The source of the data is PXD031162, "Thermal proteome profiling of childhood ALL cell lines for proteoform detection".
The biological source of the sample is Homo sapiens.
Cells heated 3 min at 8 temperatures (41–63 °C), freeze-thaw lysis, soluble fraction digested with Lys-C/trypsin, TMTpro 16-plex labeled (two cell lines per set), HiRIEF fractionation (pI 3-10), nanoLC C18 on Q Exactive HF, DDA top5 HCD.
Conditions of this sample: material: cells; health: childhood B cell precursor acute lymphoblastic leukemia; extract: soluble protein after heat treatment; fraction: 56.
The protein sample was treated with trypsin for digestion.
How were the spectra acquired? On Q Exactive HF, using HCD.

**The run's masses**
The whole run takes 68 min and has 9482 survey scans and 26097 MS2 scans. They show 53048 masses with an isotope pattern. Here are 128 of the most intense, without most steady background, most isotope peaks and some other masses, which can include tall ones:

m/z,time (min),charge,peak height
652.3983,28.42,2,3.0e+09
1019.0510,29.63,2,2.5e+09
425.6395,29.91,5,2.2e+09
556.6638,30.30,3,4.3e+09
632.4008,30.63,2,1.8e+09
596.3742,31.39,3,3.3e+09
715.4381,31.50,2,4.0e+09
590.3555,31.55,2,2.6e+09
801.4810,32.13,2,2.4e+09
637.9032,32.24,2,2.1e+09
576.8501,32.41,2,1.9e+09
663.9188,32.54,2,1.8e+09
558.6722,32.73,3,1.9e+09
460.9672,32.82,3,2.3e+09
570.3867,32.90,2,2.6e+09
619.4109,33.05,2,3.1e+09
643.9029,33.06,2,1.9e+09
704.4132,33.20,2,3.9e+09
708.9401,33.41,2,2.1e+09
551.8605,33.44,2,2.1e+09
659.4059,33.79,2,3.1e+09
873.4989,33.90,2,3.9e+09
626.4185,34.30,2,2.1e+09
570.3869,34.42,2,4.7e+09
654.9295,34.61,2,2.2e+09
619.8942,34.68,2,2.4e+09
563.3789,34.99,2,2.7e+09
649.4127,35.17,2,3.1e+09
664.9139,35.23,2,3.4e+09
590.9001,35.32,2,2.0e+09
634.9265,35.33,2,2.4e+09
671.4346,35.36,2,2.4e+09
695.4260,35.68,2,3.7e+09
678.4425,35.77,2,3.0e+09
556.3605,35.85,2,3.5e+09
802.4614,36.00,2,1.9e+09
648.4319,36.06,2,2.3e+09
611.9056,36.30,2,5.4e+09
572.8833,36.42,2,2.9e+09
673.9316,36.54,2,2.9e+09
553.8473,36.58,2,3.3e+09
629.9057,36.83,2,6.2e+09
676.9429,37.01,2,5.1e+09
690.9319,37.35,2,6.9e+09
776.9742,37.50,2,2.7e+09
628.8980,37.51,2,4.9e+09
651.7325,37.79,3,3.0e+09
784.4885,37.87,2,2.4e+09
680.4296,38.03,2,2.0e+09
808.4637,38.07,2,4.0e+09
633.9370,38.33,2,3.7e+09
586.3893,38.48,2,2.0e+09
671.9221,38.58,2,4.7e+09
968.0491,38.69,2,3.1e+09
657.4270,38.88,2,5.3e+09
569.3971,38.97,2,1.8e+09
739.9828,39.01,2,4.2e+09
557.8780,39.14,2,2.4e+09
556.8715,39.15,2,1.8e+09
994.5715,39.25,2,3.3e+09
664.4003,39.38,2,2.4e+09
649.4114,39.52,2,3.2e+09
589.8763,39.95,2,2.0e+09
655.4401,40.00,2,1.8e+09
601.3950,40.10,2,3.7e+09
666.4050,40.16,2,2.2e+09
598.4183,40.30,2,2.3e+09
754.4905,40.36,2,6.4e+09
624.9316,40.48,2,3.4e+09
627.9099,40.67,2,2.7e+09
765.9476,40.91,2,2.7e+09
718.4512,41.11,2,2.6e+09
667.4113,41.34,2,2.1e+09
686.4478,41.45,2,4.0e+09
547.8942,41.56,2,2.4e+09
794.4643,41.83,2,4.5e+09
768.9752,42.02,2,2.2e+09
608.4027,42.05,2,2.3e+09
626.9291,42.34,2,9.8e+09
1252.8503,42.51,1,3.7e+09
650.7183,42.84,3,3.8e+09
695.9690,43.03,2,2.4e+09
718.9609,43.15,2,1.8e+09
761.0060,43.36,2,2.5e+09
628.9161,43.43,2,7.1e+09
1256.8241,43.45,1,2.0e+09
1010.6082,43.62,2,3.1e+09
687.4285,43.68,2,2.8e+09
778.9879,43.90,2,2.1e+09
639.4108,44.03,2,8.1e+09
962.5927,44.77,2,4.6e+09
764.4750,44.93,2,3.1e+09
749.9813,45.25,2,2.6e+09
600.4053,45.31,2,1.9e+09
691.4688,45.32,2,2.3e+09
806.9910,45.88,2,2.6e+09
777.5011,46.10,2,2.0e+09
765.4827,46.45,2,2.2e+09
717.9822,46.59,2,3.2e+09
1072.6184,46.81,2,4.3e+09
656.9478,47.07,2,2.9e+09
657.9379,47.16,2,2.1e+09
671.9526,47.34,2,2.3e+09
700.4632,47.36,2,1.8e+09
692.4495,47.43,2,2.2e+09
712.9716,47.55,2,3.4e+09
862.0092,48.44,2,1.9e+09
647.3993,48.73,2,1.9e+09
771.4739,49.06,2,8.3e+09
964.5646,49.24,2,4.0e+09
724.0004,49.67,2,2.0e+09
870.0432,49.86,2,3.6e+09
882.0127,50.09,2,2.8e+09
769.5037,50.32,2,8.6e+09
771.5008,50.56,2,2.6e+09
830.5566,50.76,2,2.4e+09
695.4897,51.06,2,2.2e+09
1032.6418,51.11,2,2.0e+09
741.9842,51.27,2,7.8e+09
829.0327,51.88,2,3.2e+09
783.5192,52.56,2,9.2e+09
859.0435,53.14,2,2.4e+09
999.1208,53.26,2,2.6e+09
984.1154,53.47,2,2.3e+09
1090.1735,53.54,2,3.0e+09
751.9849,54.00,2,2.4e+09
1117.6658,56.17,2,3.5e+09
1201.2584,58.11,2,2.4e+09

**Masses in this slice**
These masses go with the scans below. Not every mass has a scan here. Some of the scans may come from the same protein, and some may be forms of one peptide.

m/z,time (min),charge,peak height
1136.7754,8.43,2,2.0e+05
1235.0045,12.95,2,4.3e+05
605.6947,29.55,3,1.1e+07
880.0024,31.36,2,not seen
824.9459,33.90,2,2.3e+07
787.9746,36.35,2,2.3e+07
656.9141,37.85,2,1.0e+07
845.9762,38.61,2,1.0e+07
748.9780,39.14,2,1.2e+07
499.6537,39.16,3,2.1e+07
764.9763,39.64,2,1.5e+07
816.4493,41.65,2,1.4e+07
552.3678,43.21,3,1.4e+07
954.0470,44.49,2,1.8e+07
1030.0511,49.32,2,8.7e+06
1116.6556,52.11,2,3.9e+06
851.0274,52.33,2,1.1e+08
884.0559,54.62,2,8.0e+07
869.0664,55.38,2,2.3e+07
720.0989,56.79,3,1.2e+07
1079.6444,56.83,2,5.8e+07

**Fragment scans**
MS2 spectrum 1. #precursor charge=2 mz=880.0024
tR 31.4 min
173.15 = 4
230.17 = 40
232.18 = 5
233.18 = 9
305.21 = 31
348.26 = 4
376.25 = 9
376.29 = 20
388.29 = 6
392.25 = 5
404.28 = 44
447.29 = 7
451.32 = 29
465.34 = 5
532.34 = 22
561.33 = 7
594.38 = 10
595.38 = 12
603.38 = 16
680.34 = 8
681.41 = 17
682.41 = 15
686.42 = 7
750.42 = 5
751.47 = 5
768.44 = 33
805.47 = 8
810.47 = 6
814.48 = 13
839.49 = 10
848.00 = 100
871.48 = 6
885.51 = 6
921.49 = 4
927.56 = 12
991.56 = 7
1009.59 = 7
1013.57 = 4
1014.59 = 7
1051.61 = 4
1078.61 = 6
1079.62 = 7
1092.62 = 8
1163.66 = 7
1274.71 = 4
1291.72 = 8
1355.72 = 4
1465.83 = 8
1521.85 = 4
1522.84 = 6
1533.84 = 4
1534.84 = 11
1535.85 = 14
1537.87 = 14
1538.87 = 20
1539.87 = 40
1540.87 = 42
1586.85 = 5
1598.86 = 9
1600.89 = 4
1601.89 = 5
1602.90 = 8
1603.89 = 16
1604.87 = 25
Best hit: (tmtpro)-VQAM(ox)QISSE(me)K(tmtpro)
ID confidence: fairly high
Alternative assignments: none
Source protein: Protein CDV3 homolog (CDV3, Q9UKY7)
Peak labels: 848.00 is precursor-CH4SO++ | 404.28 is b1+ | 768.44 is y4+ | 305.21 is tag ion | 451.32 is y1+ | 532.34 is b2+ | 376.29 is a1+ | 681.41 is y3+ | 603.38 is b3+ | 814.48 is b5-CH4SO+ | 927.56 is b6-CH4SO+ | 594.38 is y2+ | 1092.62 is y7-CH4SO+ | 1291.72 is y9-CH4SO+ | 686.42 is b4-CH4SO+ | 1163.66 is y8-CH4SO+ | 1009.59 is y6+ | 991.56 is b6+ | 1014.59 is b7-CH4SO+ | 871.48 is precursor-NH3++ | 750.42 is b4+ | 1355.72 is y9+

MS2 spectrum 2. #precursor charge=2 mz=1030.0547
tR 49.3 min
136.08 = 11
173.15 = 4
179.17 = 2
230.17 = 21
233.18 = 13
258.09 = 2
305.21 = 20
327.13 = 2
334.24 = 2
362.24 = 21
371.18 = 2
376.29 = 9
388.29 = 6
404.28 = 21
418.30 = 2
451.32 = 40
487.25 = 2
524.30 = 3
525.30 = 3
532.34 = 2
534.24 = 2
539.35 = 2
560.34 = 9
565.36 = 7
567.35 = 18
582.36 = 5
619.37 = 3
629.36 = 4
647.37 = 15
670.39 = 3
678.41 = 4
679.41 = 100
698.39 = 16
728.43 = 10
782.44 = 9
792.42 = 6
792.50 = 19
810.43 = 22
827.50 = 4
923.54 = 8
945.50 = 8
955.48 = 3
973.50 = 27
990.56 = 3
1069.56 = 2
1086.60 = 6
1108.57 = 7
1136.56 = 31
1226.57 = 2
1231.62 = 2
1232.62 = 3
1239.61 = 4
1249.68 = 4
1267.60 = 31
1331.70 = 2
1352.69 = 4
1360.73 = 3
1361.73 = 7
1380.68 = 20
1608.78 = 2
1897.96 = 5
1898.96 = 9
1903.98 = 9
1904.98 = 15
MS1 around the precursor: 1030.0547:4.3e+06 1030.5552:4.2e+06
Best hit: (tmtpro)-GPTSYYYMLPMK(tmtpro)
ID confidence: high
Alternative assignments: none
Source protein: Large ribosomal subunit protein uL4m (MRPL4, Q9BYD3)
Peak labels: 679.41 is y3+ | 451.32 is y1+ | 1267.60 is b8+ | 1136.56 is b7+ | 973.50 is b6+ | 810.43 is b5+ | 362.24 is b1+ | 1380.68 is b9+ | 305.21 is tag ion | 792.50 is y4+ | 647.37 is b4+ | 136.08 is imm Y | 560.34 is b3+ | 782.44 is a5+ | 923.54 is y5+ | 945.50 is a6+ | 1108.57 is a7+ | 1086.60 is y6+ | 792.42 is b5-H2O+ | 582.36 is y2+ | 1239.61 is a8+ | 629.36 is b4-H2O+ | 1352.69 is a9+ | 619.37 is a4+ | 532.34 is a3+ | 327.13 is int. YY | 1608.78 is b11+ | 334.24 is a1+

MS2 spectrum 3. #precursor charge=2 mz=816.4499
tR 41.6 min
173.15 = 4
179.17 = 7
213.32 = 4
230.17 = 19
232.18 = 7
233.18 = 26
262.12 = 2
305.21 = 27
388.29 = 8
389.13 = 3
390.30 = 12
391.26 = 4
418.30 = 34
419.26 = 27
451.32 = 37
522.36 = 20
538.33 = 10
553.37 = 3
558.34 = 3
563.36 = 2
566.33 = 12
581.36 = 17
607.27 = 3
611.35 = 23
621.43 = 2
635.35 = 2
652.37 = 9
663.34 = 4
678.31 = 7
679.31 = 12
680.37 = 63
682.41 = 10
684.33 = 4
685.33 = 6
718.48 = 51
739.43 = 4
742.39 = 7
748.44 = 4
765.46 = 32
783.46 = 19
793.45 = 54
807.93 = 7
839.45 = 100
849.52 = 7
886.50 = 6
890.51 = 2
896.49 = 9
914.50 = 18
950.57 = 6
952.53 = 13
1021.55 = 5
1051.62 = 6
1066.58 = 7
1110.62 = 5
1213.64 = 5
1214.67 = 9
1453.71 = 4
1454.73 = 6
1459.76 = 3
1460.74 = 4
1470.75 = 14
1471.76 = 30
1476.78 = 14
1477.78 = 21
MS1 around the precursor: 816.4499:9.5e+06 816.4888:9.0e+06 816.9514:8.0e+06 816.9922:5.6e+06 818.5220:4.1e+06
Best hit: (tmtpro)-NFNLPMC(cam)K(tmtpro)
ID confidence: high
Alternative assignments: none
Source protein: Succinyl-CoA:3-ketoacid coenzyme A transferase 1, mitochondrial (OXCT1, P55809)
Peak labels: 839.45 is y4+ | 680.37 is b3+ | 793.45 is b4+ | 451.32 is y1+ | 765.46 is a4+ | 419.26 is b1+ | 305.21 is tag ion | 611.35 is y2+ | 952.53 is y5+ | 566.33 is b2+ | 538.33 is a2+ | 652.37 is a3+ | 807.93 is precursor-NH3++ | 1066.58 is y6+ | 742.39 is y3+ | 1021.55 is b6+ | 1213.64 is y7+ | 391.26 is a1+ | 663.34 is b3-NH3+ | 389.13 is int. PMC(cam) | 890.51 is b5+ | 262.12 is int. FN
Likely interfering peptide: (tmtpro)-LYTTMPVAK(tmtpro), 2+, precursor 816.49. Ions: 522.36 is y2+ | 581.36 is b2+ | 621.43 is y3+ | 682.41 is b3+ | 718.48 is y4+ | 783.46 is b4+ | 849.52 is y5+ | 914.50 is b5+ | 950.57 is y6+ | 1051.62 is y7+ | 1110.62 is b7+ | 1214.67 is y8+

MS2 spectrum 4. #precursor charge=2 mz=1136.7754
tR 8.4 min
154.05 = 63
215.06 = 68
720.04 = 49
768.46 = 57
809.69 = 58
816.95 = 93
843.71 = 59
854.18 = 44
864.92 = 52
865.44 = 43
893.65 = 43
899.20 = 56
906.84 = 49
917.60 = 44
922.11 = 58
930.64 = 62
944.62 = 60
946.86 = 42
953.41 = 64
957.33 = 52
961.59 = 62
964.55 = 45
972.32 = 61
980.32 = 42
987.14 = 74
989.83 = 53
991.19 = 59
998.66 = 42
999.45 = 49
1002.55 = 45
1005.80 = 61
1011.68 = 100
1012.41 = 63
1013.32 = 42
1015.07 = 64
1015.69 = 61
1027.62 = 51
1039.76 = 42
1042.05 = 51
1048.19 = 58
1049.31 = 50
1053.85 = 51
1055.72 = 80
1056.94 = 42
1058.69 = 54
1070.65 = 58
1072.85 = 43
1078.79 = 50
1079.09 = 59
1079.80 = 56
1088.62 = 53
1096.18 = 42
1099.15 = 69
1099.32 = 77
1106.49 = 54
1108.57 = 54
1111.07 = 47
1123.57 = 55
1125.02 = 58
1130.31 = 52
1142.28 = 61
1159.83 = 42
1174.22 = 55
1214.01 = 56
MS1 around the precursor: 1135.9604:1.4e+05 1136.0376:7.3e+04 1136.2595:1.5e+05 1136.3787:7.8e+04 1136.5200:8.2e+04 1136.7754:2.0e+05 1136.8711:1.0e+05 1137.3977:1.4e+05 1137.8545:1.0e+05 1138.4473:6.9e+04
Best hit: none found

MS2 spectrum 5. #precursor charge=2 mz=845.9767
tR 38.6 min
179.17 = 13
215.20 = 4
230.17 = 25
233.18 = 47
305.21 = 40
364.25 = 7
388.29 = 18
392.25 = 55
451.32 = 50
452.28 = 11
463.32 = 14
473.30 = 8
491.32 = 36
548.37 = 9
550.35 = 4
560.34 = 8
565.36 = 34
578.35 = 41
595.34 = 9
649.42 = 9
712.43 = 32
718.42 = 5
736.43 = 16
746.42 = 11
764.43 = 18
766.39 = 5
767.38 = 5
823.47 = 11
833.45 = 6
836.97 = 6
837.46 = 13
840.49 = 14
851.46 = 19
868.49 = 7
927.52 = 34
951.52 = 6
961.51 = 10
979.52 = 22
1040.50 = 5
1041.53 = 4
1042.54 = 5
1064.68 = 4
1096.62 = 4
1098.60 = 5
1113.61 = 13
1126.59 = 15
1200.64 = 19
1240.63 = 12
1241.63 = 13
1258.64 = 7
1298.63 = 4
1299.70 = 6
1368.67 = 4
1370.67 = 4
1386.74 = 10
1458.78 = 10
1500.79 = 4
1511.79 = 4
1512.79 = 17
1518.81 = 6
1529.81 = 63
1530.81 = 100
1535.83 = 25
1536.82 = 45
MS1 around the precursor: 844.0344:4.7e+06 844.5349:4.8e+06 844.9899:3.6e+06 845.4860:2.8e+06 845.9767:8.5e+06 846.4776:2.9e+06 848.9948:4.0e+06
Best hit: (tmtpro)-SVSWSQFNK(tmtpro)
ID confidence: high
Alternative assignments: none
Source protein: Signal transducer and activator of transcription 6 (STAT6, P42226)
Peak labels: 392.25 is b1+ | 451.32 is y1+ | 578.35 is b3+ | 305.21 is tag ion | 491.32 is b2+ | 565.36 is y2+ | 927.52 is y5+ | 712.43 is y3+ | 979.52 is b6+ | 1200.64 is y7+ | 851.46 is b5+ | 764.43 is b4+ | 736.43 is a4+ | 1126.59 is b7+ | 840.49 is y4+ | 463.32 is a2+ | 1113.61 is y6+ | 1241.63 is b8+ 13C | 837.46 is precursor-NH3++ | 1240.63 is b8+ | 823.47 is y4-NH3+ | 746.42 is b4-H2O+ | 961.51 is b6-H2O+ | 473.30 is b2-H2O+ | 560.34 is b3-H2O+ | 364.25 is a1+ | 836.97 is precursor-H2O++ | 951.52 is a6+ | 1299.70 is y8+ | 833.45 is b5-H2O+ | 550.35 is a3+

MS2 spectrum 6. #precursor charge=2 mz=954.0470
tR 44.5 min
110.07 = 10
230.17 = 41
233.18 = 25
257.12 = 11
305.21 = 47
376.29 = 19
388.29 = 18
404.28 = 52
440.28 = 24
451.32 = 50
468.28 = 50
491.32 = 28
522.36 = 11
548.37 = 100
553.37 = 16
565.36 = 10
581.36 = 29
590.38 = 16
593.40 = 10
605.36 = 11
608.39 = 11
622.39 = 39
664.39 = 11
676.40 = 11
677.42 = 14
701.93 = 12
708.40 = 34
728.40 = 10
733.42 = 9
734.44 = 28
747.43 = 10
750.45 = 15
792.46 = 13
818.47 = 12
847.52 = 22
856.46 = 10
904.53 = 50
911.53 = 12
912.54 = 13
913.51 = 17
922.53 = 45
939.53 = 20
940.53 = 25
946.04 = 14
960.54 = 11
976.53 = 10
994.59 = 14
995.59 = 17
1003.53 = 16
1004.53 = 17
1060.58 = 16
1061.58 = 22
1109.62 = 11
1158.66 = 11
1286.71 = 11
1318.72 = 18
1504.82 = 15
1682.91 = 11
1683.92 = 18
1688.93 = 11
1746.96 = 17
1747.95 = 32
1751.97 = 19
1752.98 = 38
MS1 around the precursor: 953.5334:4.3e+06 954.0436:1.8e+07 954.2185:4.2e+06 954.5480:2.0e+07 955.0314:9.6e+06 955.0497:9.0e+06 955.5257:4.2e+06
Best hit: (tmtpro)-VSVSGIFYQGNK(tmtpro)
ID confidence: high
Alternative assignments: none
Source protein: Protein-glucosylgalactosylhydroxylysine glucosidase (PGGHG, Q32M88)
Peak labels: 404.28 is b1+ | 451.32 is y1+ | 305.21 is tag ion | 622.39 is y3+ | 734.44 is b5+ | 491.32 is b2+ | 847.52 is b6+ | 376.29 is a1+ | 913.51 is y5+ | 995.59 is b7+ 13C | 590.38 is b3+ | 1060.58 is y6+ | 750.45 is y4+ | 677.42 is b4+ | 994.59 is b7+ | 605.36 is y3-NH3+ | 565.36 is y2+ | 733.42 is y4-NH3+
Likely interfering peptide: (tmtpro)-YIM(ox)AGFPVC(cam)PK(tmtpro), 2+, precursor 954.03. Ions: 548.37 is y2+ | 581.36 is b2+ | 708.40 is y3+ | 728.40 is b3+ | 856.46 is b5+ | 904.53 is y5+ | 1003.53 is b6+

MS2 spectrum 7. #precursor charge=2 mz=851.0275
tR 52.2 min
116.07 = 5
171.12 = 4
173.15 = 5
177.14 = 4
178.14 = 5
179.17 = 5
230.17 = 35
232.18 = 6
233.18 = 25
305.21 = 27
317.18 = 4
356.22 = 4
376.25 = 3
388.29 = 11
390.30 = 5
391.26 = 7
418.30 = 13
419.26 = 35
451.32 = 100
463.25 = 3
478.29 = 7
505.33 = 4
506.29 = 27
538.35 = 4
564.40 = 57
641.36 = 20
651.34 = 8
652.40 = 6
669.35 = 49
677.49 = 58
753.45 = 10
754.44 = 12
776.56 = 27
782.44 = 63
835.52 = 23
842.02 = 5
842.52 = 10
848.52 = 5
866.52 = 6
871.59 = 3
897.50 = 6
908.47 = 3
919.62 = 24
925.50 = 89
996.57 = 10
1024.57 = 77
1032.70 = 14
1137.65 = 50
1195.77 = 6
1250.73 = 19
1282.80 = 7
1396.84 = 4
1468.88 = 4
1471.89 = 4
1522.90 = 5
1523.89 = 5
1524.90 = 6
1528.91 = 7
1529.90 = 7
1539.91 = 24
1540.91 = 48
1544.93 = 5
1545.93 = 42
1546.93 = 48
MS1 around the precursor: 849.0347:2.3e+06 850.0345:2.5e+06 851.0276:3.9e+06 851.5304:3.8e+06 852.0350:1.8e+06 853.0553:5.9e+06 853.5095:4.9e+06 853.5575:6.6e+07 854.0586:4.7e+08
Best hit: (tmtpro)-NSYLE(me)VLLK(tmtpro)
ID confidence: fairly high
Alternative assignments: none
Source protein: Protein disulfide-isomerase A6 (PDIA6, Q15084)
Peak labels: 451.32 is y1+ | 925.50 is b5+ | 1024.57 is b6+ | 782.44 is b4+ | 677.49 is y3+ | 564.40 is y2+ | 1137.65 is b7+ | 669.35 is b3+ | 419.26 is b1+ | 506.29 is b2+ | 305.21 is tag ion | 776.56 is y4+ | 919.62 is y5+ | 641.36 is a3+ | 1250.73 is b8+ | 1032.70 is y6+ | 754.44 is a4+ | 996.57 is a6+ | 842.52 is precursor-NH3++ | 651.34 is b3-H2O+ | 478.29 is a2+ | 391.26 is a1+ | 1282.80 is y8+ | 897.50 is a5+ | 1195.77 is y7+ | 842.02 is precursor-H2O++ | 356.22 is int. LE(me)V | 908.47 is b5-NH3+

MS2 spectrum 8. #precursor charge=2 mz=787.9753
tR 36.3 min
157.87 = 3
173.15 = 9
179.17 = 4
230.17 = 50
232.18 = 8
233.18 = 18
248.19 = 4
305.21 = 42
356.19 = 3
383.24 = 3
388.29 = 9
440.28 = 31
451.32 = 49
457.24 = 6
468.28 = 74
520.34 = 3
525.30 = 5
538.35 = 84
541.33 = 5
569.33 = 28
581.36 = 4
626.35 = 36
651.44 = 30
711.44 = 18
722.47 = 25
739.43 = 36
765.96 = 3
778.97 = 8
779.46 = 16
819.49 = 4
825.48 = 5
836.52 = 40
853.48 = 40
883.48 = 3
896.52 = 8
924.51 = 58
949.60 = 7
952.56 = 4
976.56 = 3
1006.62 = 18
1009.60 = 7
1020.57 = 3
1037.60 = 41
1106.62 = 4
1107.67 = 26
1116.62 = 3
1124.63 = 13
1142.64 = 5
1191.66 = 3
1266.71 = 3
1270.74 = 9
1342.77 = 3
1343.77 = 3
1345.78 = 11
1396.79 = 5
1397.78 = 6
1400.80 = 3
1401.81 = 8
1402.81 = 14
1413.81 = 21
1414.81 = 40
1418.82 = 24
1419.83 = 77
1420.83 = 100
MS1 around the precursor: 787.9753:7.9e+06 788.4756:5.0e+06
Best hit: (tmtpro)-YTGINAISK(tmtpro)
ID confidence: high
Alternative assignments: none
Source protein: Actin-related protein 3 (ACTR3, P61158)
Peak labels: 538.35 is y2+ | 468.28 is b1+ | 924.51 is b6+ | 451.32 is y1+ | 305.21 is tag ion | 1037.60 is b7+ | 853.48 is b5+ | 836.52 is y5+ | 739.43 is b4+ | 626.35 is b3+ | 440.28 is a1+ | 651.44 is y3+ | 569.33 is b2+ | 1107.67 is y8+ | 722.47 is y4+ | 1006.62 is y7+ | 711.44 is a4+ | 779.46 is precursor-NH3++ | 1124.63 is b8+ | 896.52 is a6+ | 778.97 is precursor-H2O++ | 949.60 is y6+ | 1009.60 is a7+ | 541.33 is a2+ | 825.48 is a5+ | 819.49 is y5-NH3+ | 1106.62 is b8-H2O+ | 356.19 is int. GINA | 520.34 is y2-H2O+ | 1020.57 is b7-NH3+

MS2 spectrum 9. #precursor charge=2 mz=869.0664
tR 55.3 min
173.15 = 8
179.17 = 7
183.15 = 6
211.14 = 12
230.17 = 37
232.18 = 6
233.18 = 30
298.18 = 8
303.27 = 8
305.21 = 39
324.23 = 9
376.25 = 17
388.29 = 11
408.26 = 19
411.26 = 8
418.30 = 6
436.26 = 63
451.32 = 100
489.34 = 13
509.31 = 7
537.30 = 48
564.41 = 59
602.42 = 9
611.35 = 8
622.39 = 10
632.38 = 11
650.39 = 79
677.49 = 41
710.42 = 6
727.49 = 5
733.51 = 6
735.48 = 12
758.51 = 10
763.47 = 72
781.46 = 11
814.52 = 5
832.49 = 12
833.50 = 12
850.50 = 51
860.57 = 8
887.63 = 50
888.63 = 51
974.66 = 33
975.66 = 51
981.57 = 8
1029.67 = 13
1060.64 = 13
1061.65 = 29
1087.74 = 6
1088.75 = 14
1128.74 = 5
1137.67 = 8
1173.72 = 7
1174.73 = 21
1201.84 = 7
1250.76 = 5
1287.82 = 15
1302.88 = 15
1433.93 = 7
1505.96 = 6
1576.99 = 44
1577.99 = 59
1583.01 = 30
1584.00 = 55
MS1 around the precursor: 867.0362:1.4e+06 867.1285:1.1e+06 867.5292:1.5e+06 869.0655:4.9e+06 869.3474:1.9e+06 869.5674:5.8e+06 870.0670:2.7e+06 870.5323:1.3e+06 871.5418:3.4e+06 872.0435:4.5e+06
Best hit: (tmtpro)-MTLISPIILK(tmtpro)
ID confidence: high
Alternative assignments: none
Source protein: Lysine-specific demethylase 4B (KDM4B, O94953)
Peak labels: 451.32 is y1+ | 650.39 is b3+ | 763.47 is b4+ | 436.26 is b1+ | 564.41 is y2+ | 850.50 is b5+ | 888.63 is y5+ 13C | 887.63 is y5+ | 537.30 is b2+ | 677.49 is y3+ | 305.21 is tag ion | 974.66 is y6+ | 408.26 is a1+ | 1060.64 is b7+ | 211.14 is int. PI | 735.48 is a4+ | 833.50 is b5-H2O+ 13C | 832.49 is b5-H2O+ | 632.38 is b3-H2O+ | 622.39 is a3+ | 324.23 is int. PII | 411.26 is int. LISP | 298.18 is int. ISP | 1173.72 is b8+ | 509.31 is a2+ | 1087.74 is y7+ | 183.15 is int. PI-CO

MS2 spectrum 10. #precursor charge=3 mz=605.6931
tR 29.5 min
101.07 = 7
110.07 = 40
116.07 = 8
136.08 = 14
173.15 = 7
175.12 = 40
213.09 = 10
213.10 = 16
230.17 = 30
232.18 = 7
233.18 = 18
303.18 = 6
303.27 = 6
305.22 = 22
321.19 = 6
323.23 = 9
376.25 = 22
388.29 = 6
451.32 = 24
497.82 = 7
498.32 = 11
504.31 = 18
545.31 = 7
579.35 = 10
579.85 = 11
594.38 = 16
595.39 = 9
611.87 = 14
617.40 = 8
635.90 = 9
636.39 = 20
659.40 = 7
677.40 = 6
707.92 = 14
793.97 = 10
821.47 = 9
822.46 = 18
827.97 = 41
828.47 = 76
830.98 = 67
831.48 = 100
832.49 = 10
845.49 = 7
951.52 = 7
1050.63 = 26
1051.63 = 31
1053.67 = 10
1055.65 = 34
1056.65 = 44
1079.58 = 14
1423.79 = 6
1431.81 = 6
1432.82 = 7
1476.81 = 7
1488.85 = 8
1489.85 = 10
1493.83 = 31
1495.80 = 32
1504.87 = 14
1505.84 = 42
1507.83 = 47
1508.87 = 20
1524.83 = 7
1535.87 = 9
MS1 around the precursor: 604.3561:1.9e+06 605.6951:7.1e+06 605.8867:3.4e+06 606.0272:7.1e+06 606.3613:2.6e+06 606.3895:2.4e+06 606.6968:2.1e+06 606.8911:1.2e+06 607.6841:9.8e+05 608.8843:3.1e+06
Best hit: (tmtpro)-K(tmtpro)QEYLE(me)VQR
ID confidence: low
Alternative assignments: none
Source protein: Hepatocyte growth factor-regulated tyrosine kinase substrate (HGS, O14964), if the peptide is right
Peak labels: 175.12 is y1+ | 305.22 is tag ion | 136.08 is imm Y | 579.35 is b4++ | 821.47 is y6+ | 635.90 is b5++ | 497.82 is b3++ | 101.07 is imm Q | 545.31 is y4+ | 321.19 is y5-NH3++ | 303.18 is y2+

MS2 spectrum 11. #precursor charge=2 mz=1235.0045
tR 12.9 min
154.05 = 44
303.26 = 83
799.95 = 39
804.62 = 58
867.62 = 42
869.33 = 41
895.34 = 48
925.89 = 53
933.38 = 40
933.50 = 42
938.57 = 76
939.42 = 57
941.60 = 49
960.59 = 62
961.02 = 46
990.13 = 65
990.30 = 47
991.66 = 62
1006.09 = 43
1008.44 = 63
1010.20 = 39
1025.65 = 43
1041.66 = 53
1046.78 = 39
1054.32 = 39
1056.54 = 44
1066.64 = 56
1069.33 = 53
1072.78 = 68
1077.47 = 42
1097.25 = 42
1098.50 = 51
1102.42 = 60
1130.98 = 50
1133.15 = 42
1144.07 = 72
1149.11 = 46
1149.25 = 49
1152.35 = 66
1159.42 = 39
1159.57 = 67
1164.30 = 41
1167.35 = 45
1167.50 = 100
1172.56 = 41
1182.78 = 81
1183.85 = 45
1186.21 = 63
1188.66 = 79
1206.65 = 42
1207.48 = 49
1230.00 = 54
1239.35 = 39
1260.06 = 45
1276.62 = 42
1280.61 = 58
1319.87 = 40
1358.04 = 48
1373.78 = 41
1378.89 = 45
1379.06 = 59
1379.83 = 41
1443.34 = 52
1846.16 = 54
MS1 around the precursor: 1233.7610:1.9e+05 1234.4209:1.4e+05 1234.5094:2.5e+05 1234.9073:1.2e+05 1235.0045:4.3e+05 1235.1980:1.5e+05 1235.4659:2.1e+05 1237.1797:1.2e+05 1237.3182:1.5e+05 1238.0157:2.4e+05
Best hit: not identified

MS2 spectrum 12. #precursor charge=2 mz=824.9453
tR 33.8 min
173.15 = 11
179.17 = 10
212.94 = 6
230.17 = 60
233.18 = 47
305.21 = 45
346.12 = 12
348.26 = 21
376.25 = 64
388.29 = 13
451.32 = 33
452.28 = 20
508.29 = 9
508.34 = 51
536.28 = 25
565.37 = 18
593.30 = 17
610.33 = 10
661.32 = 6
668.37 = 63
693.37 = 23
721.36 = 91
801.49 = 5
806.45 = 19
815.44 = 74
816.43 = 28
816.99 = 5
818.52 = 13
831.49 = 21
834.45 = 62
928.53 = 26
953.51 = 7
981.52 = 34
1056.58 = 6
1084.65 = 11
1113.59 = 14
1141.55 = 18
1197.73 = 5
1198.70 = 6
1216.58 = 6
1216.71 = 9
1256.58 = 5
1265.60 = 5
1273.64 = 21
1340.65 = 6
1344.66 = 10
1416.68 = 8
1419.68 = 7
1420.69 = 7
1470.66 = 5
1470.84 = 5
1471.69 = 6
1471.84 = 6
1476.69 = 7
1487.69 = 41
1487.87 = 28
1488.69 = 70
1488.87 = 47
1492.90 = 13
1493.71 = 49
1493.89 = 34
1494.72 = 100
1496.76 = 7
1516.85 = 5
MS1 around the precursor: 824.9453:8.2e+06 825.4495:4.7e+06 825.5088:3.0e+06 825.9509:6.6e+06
Best hit: (tmtpro)-AC(cam)GQIFC(cam)GK(tmtpro)
ID confidence: high
Alternative assignments: none
Source protein: Hepatocyte growth factor-regulated tyrosine kinase substrate (HGS, O14964)
Peak labels: 721.36 is b4+ | 815.44 is y4+ | 376.25 is b1+ | 668.37 is y3+ | 834.45 is b5+ | 508.34 is y2+ | 305.21 is tag ion | 981.52 is b6+ | 451.32 is y1+ | 816.43 is precursor-NH3++ | 928.53 is y5+ | 536.28 is b2+ | 693.37 is a4+ | 1273.64 is y8+ | 348.26 is a1+ | 806.45 is a5+ | 1141.55 is b7+ | 593.30 is b3+ | 346.12 is int. C(cam)GQ | 508.29 is a2+ | 1056.58 is y6+

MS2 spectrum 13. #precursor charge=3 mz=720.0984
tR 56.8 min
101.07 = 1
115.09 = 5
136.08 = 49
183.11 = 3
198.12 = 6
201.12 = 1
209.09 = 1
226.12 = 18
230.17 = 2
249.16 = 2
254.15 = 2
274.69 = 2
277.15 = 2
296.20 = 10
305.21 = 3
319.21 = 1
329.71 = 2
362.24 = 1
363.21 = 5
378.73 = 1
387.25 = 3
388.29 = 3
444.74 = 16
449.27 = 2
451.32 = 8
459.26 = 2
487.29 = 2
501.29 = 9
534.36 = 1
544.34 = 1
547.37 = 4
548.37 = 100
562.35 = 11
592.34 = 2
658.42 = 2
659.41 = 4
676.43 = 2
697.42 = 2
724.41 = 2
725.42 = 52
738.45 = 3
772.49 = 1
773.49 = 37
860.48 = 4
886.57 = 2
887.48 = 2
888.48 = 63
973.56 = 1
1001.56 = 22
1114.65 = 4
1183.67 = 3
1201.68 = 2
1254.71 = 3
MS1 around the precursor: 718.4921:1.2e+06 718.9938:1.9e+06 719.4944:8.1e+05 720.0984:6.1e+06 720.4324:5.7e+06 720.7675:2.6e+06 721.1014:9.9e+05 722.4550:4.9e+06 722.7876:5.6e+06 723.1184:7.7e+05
Best hit: (tmtpro)-GSLYYLLSALPQPK(tmtpro)
ID confidence: high
Alternative assignments: none
Source protein: Protein-glucosylgalactosylhydroxylysine glucosidase (PGGHG, Q32M88)
Peak labels: 548.37 is y2+ | 888.48 is b5+ | 725.42 is b4+ | 136.08 is imm Y | 773.49 is y4+ | 1001.56 is b6+ | 226.12 is int. PQ | 562.35 is b3+ | 451.32 is y1+ | 198.12 is int. PQ-CO | 659.41 is y3-NH3+ | 1114.65 is b7+ | 860.48 is a5+ | 1254.71 is b9-H2O+ | 183.11 is int. SL-H2O | 387.25 is y4++ | 305.21 is tag ion | 1183.67 is b8-H2O+ | 449.27 is b2+ | 697.42 is a4+ | 277.15 is int. LY | 274.69 is y2++ | 886.57 is y5+ | 1201.68 is b8+ | 658.42 is y3-H2O+ | 249.16 is int. LY-CO | 676.43 is y3+ | 973.56 is a6+ | 534.36 is a3+ | 362.24 is b1+ | 544.34 is b3-H2O+ | 101.07 is imm Q | 201.12 is int. SL | 378.73 is y4-NH3++

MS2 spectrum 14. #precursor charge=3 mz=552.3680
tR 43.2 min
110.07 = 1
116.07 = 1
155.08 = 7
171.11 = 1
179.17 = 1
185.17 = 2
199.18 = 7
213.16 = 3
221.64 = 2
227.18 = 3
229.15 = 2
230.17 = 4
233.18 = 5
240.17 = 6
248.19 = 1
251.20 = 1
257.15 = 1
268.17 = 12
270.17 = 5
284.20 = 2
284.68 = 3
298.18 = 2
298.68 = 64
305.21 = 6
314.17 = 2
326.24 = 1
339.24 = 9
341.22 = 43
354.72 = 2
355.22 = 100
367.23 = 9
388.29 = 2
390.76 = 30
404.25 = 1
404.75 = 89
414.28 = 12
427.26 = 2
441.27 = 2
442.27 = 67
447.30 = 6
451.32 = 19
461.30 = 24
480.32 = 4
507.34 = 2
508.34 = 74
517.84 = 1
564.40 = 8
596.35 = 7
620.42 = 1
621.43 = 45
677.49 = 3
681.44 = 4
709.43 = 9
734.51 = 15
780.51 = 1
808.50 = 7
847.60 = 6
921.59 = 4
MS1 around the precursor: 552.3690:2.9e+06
Best hit: (tmtpro)-HPGLVLILGK(tmtpro)
ID confidence: high
Alternative assignments: none
Source protein: AT-rich interactive domain-containing protein 1B (ARID1B, Q8NFD5)
Peak labels: 355.22 is b4++ | 404.75 is b5++ | 508.34 is y2+ | 442.27 is b1+ | 298.68 is b3++ | 621.43 is y3+ | 461.30 is b6++ | 451.32 is y1+ | 734.51 is y4+ | 268.17 is int. PGL | 414.28 is a1+ | 709.43 is b4+ | 367.23 is int. PGLV | 199.18 is int. LI-CO | 808.50 is b5+ | 596.35 is b3+ | 155.08 is int. PG | 305.21 is tag ion | 847.60 is y5+ | 270.17 is b2++ | 480.32 is int. PGLVL | 921.59 is b6+ | 681.44 is a4+ | 213.16 is int. LV | 227.18 is int. LI | 185.17 is int. LV-CO | 221.64 is b1++ | 284.20 is int. ILG | 517.84 is b7++ | 780.51 is a5+ | 326.24 is int. LVL | 171.11 is int. GL | 110.07 is imm H

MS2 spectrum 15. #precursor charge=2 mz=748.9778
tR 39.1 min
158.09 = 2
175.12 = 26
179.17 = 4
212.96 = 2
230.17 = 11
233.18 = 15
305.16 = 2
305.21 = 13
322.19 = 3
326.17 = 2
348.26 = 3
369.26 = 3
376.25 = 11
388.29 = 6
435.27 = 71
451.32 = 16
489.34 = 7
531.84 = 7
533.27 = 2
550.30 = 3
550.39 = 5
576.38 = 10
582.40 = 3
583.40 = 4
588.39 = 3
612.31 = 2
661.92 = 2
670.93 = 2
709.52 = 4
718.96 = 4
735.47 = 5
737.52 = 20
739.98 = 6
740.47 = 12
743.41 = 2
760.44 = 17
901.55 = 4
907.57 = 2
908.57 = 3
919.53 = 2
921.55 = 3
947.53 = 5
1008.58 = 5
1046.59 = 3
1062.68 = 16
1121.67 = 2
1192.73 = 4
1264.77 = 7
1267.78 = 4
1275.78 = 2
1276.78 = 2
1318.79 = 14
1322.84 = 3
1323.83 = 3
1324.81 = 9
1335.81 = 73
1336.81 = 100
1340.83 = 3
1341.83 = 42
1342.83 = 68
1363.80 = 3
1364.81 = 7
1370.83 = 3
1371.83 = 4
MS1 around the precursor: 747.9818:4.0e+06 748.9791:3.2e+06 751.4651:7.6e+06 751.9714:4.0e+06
Best hit: (tmtpro)-K(tmtpro)PLDLFR
ID confidence: fairly high
Alternative assignments: none
Source protein: AT-rich interactive domain-containing protein 1B (ARID1B, Q8NFD5)
Peak labels: 435.27 is y3+ | 175.12 is y1+ | 737.52 is b1+ | 760.44 is y6+ | 1062.68 is b4+ | 305.21 is tag ion | 740.47 is precursor-NH3++ | 531.84 is b4++ | 739.98 is precursor-H2O++ | 709.52 is a1+ | 588.39 is b5++ | 1323.83 is b6+ 13C | 1322.84 is b6+ | 550.30 is y4+ | 322.19 is y2+ | 533.27 is y4-NH3+ | 326.17 is int. PLD | 158.09 is y1-NH3+ | 661.92 is b6++ | 305.16 is y2-NH3+ | 743.41 is y6-NH3+

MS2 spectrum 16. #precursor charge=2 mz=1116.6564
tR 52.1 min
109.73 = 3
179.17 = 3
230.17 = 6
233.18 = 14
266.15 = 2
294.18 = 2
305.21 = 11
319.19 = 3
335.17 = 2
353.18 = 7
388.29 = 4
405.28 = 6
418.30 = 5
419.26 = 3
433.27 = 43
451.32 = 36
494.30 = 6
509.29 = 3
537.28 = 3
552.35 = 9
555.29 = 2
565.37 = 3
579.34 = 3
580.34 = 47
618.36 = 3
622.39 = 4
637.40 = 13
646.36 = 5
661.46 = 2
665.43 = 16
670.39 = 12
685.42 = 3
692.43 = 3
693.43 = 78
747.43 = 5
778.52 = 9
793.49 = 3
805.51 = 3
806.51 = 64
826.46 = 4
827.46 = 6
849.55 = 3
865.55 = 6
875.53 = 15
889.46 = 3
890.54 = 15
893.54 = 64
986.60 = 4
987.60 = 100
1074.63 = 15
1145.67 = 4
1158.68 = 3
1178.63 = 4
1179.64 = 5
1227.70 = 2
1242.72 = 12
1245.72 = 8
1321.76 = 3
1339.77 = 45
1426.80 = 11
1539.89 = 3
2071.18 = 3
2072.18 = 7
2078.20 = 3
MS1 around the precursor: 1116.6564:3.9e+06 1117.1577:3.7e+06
Best hit: (tmtpro)-QFLISPPASPPVGWK(tmtpro)
ID confidence: high
Alternative assignments: none
Source protein: Calcipressin-1 (RCAN1, P53805) (or a close relative)
Peak labels: 987.60 is y6+ | 693.43 is b3+ | 893.54 is b5+ | 806.51 is b4+ | 580.34 is b2+ | 1339.77 is y10+ | 433.27 is b1+ | 451.32 is y1+ | 665.43 is a3+ | 875.53 is b5-H2O+ | 1074.63 is y7+ | 890.54 is y5+ | 637.40 is y2+ | 1242.72 is y9+ | 670.39 is y10++ | 305.21 is tag ion | 1426.80 is y11+ | 552.35 is a2+ | 778.52 is a4+ | 1245.72 is b9+ | 353.18 is int. SPPA | 865.55 is a5+ | 405.28 is a1+ | 1145.67 is y8+ | 1158.68 is b8+ | 1321.76 is y10-H2O+ | 793.49 is y4+ | 537.28 is int. PPVGW | 1539.89 is y12+ | 266.15 is int. PPA | 1227.70 is b9-H2O+ | 294.18 is int. PPV

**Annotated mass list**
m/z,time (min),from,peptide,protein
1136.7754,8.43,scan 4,unlabelled,-
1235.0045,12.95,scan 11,unlabelled,-
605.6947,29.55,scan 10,(tmtpro)-K(tmtpro)QEYLE(me)VQR (only a guess),"HGS, if the peptide is right"
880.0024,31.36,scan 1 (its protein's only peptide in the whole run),(tmtpro)-VQAM(ox)QISSE(me)K(tmtpro),CDV3 (rests on one peptide)
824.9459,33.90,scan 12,(tmtpro)-AC(cam)GQIFC(cam)GK(tmtpro),HGS
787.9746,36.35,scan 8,(tmtpro)-YTGINAISK(tmtpro),ACTR3
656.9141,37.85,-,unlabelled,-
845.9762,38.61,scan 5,(tmtpro)-SVSWSQFNK(tmtpro),STAT6
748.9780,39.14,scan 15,(tmtpro)-K(tmtpro)PLDLFR,ARID1B
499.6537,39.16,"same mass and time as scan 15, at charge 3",(tmtpro)-K(tmtpro)PLDLFR,ARID1B
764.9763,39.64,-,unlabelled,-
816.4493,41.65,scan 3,(tmtpro)-NFNLPMC(cam)K(tmtpro),OXCT1
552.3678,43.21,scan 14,(tmtpro)-HPGLVLILGK(tmtpro),ARID1B
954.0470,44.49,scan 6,(tmtpro)-VSVSGIFYQGNK(tmtpro),PGGHG
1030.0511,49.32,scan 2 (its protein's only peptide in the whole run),(tmtpro)-GPTSYYYMLPMK(tmtpro),MRPL4 (rests on one peptide)
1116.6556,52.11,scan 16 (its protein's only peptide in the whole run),(tmtpro)-QFLISPPASPPVGWK(tmtpro),RCAN1 (or a close relative) (rests on one peptide)
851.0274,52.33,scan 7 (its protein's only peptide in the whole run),(tmtpro)-NSYLE(me)VLLK(tmtpro),PDIA6 (rests on one peptide)
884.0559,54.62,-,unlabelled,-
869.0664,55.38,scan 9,(tmtpro)-MTLISPIILK(tmtpro),KDM4B
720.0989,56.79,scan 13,(tmtpro)-GSLYYLLSALPQPK(tmtpro),PGGHG
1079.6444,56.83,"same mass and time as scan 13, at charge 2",(tmtpro)-GSLYYLLSALPQPK(tmtpro),PGGHG

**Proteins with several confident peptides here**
- Scans 6 and 13: 2 peptides of Protein-glucosylgalactosylhydroxylysine glucosidase (PGGHG, Q32M88). These scans cover residues 258-271 and 622-633 of its 737 residues.
- Scans 14 and 15: 2 peptides of AT-rich interactive domain-containing protein 1B (ARID1B, Q8NFD5). These scans cover residues 1166-1172 and 2038-2047 of its 2319 residues.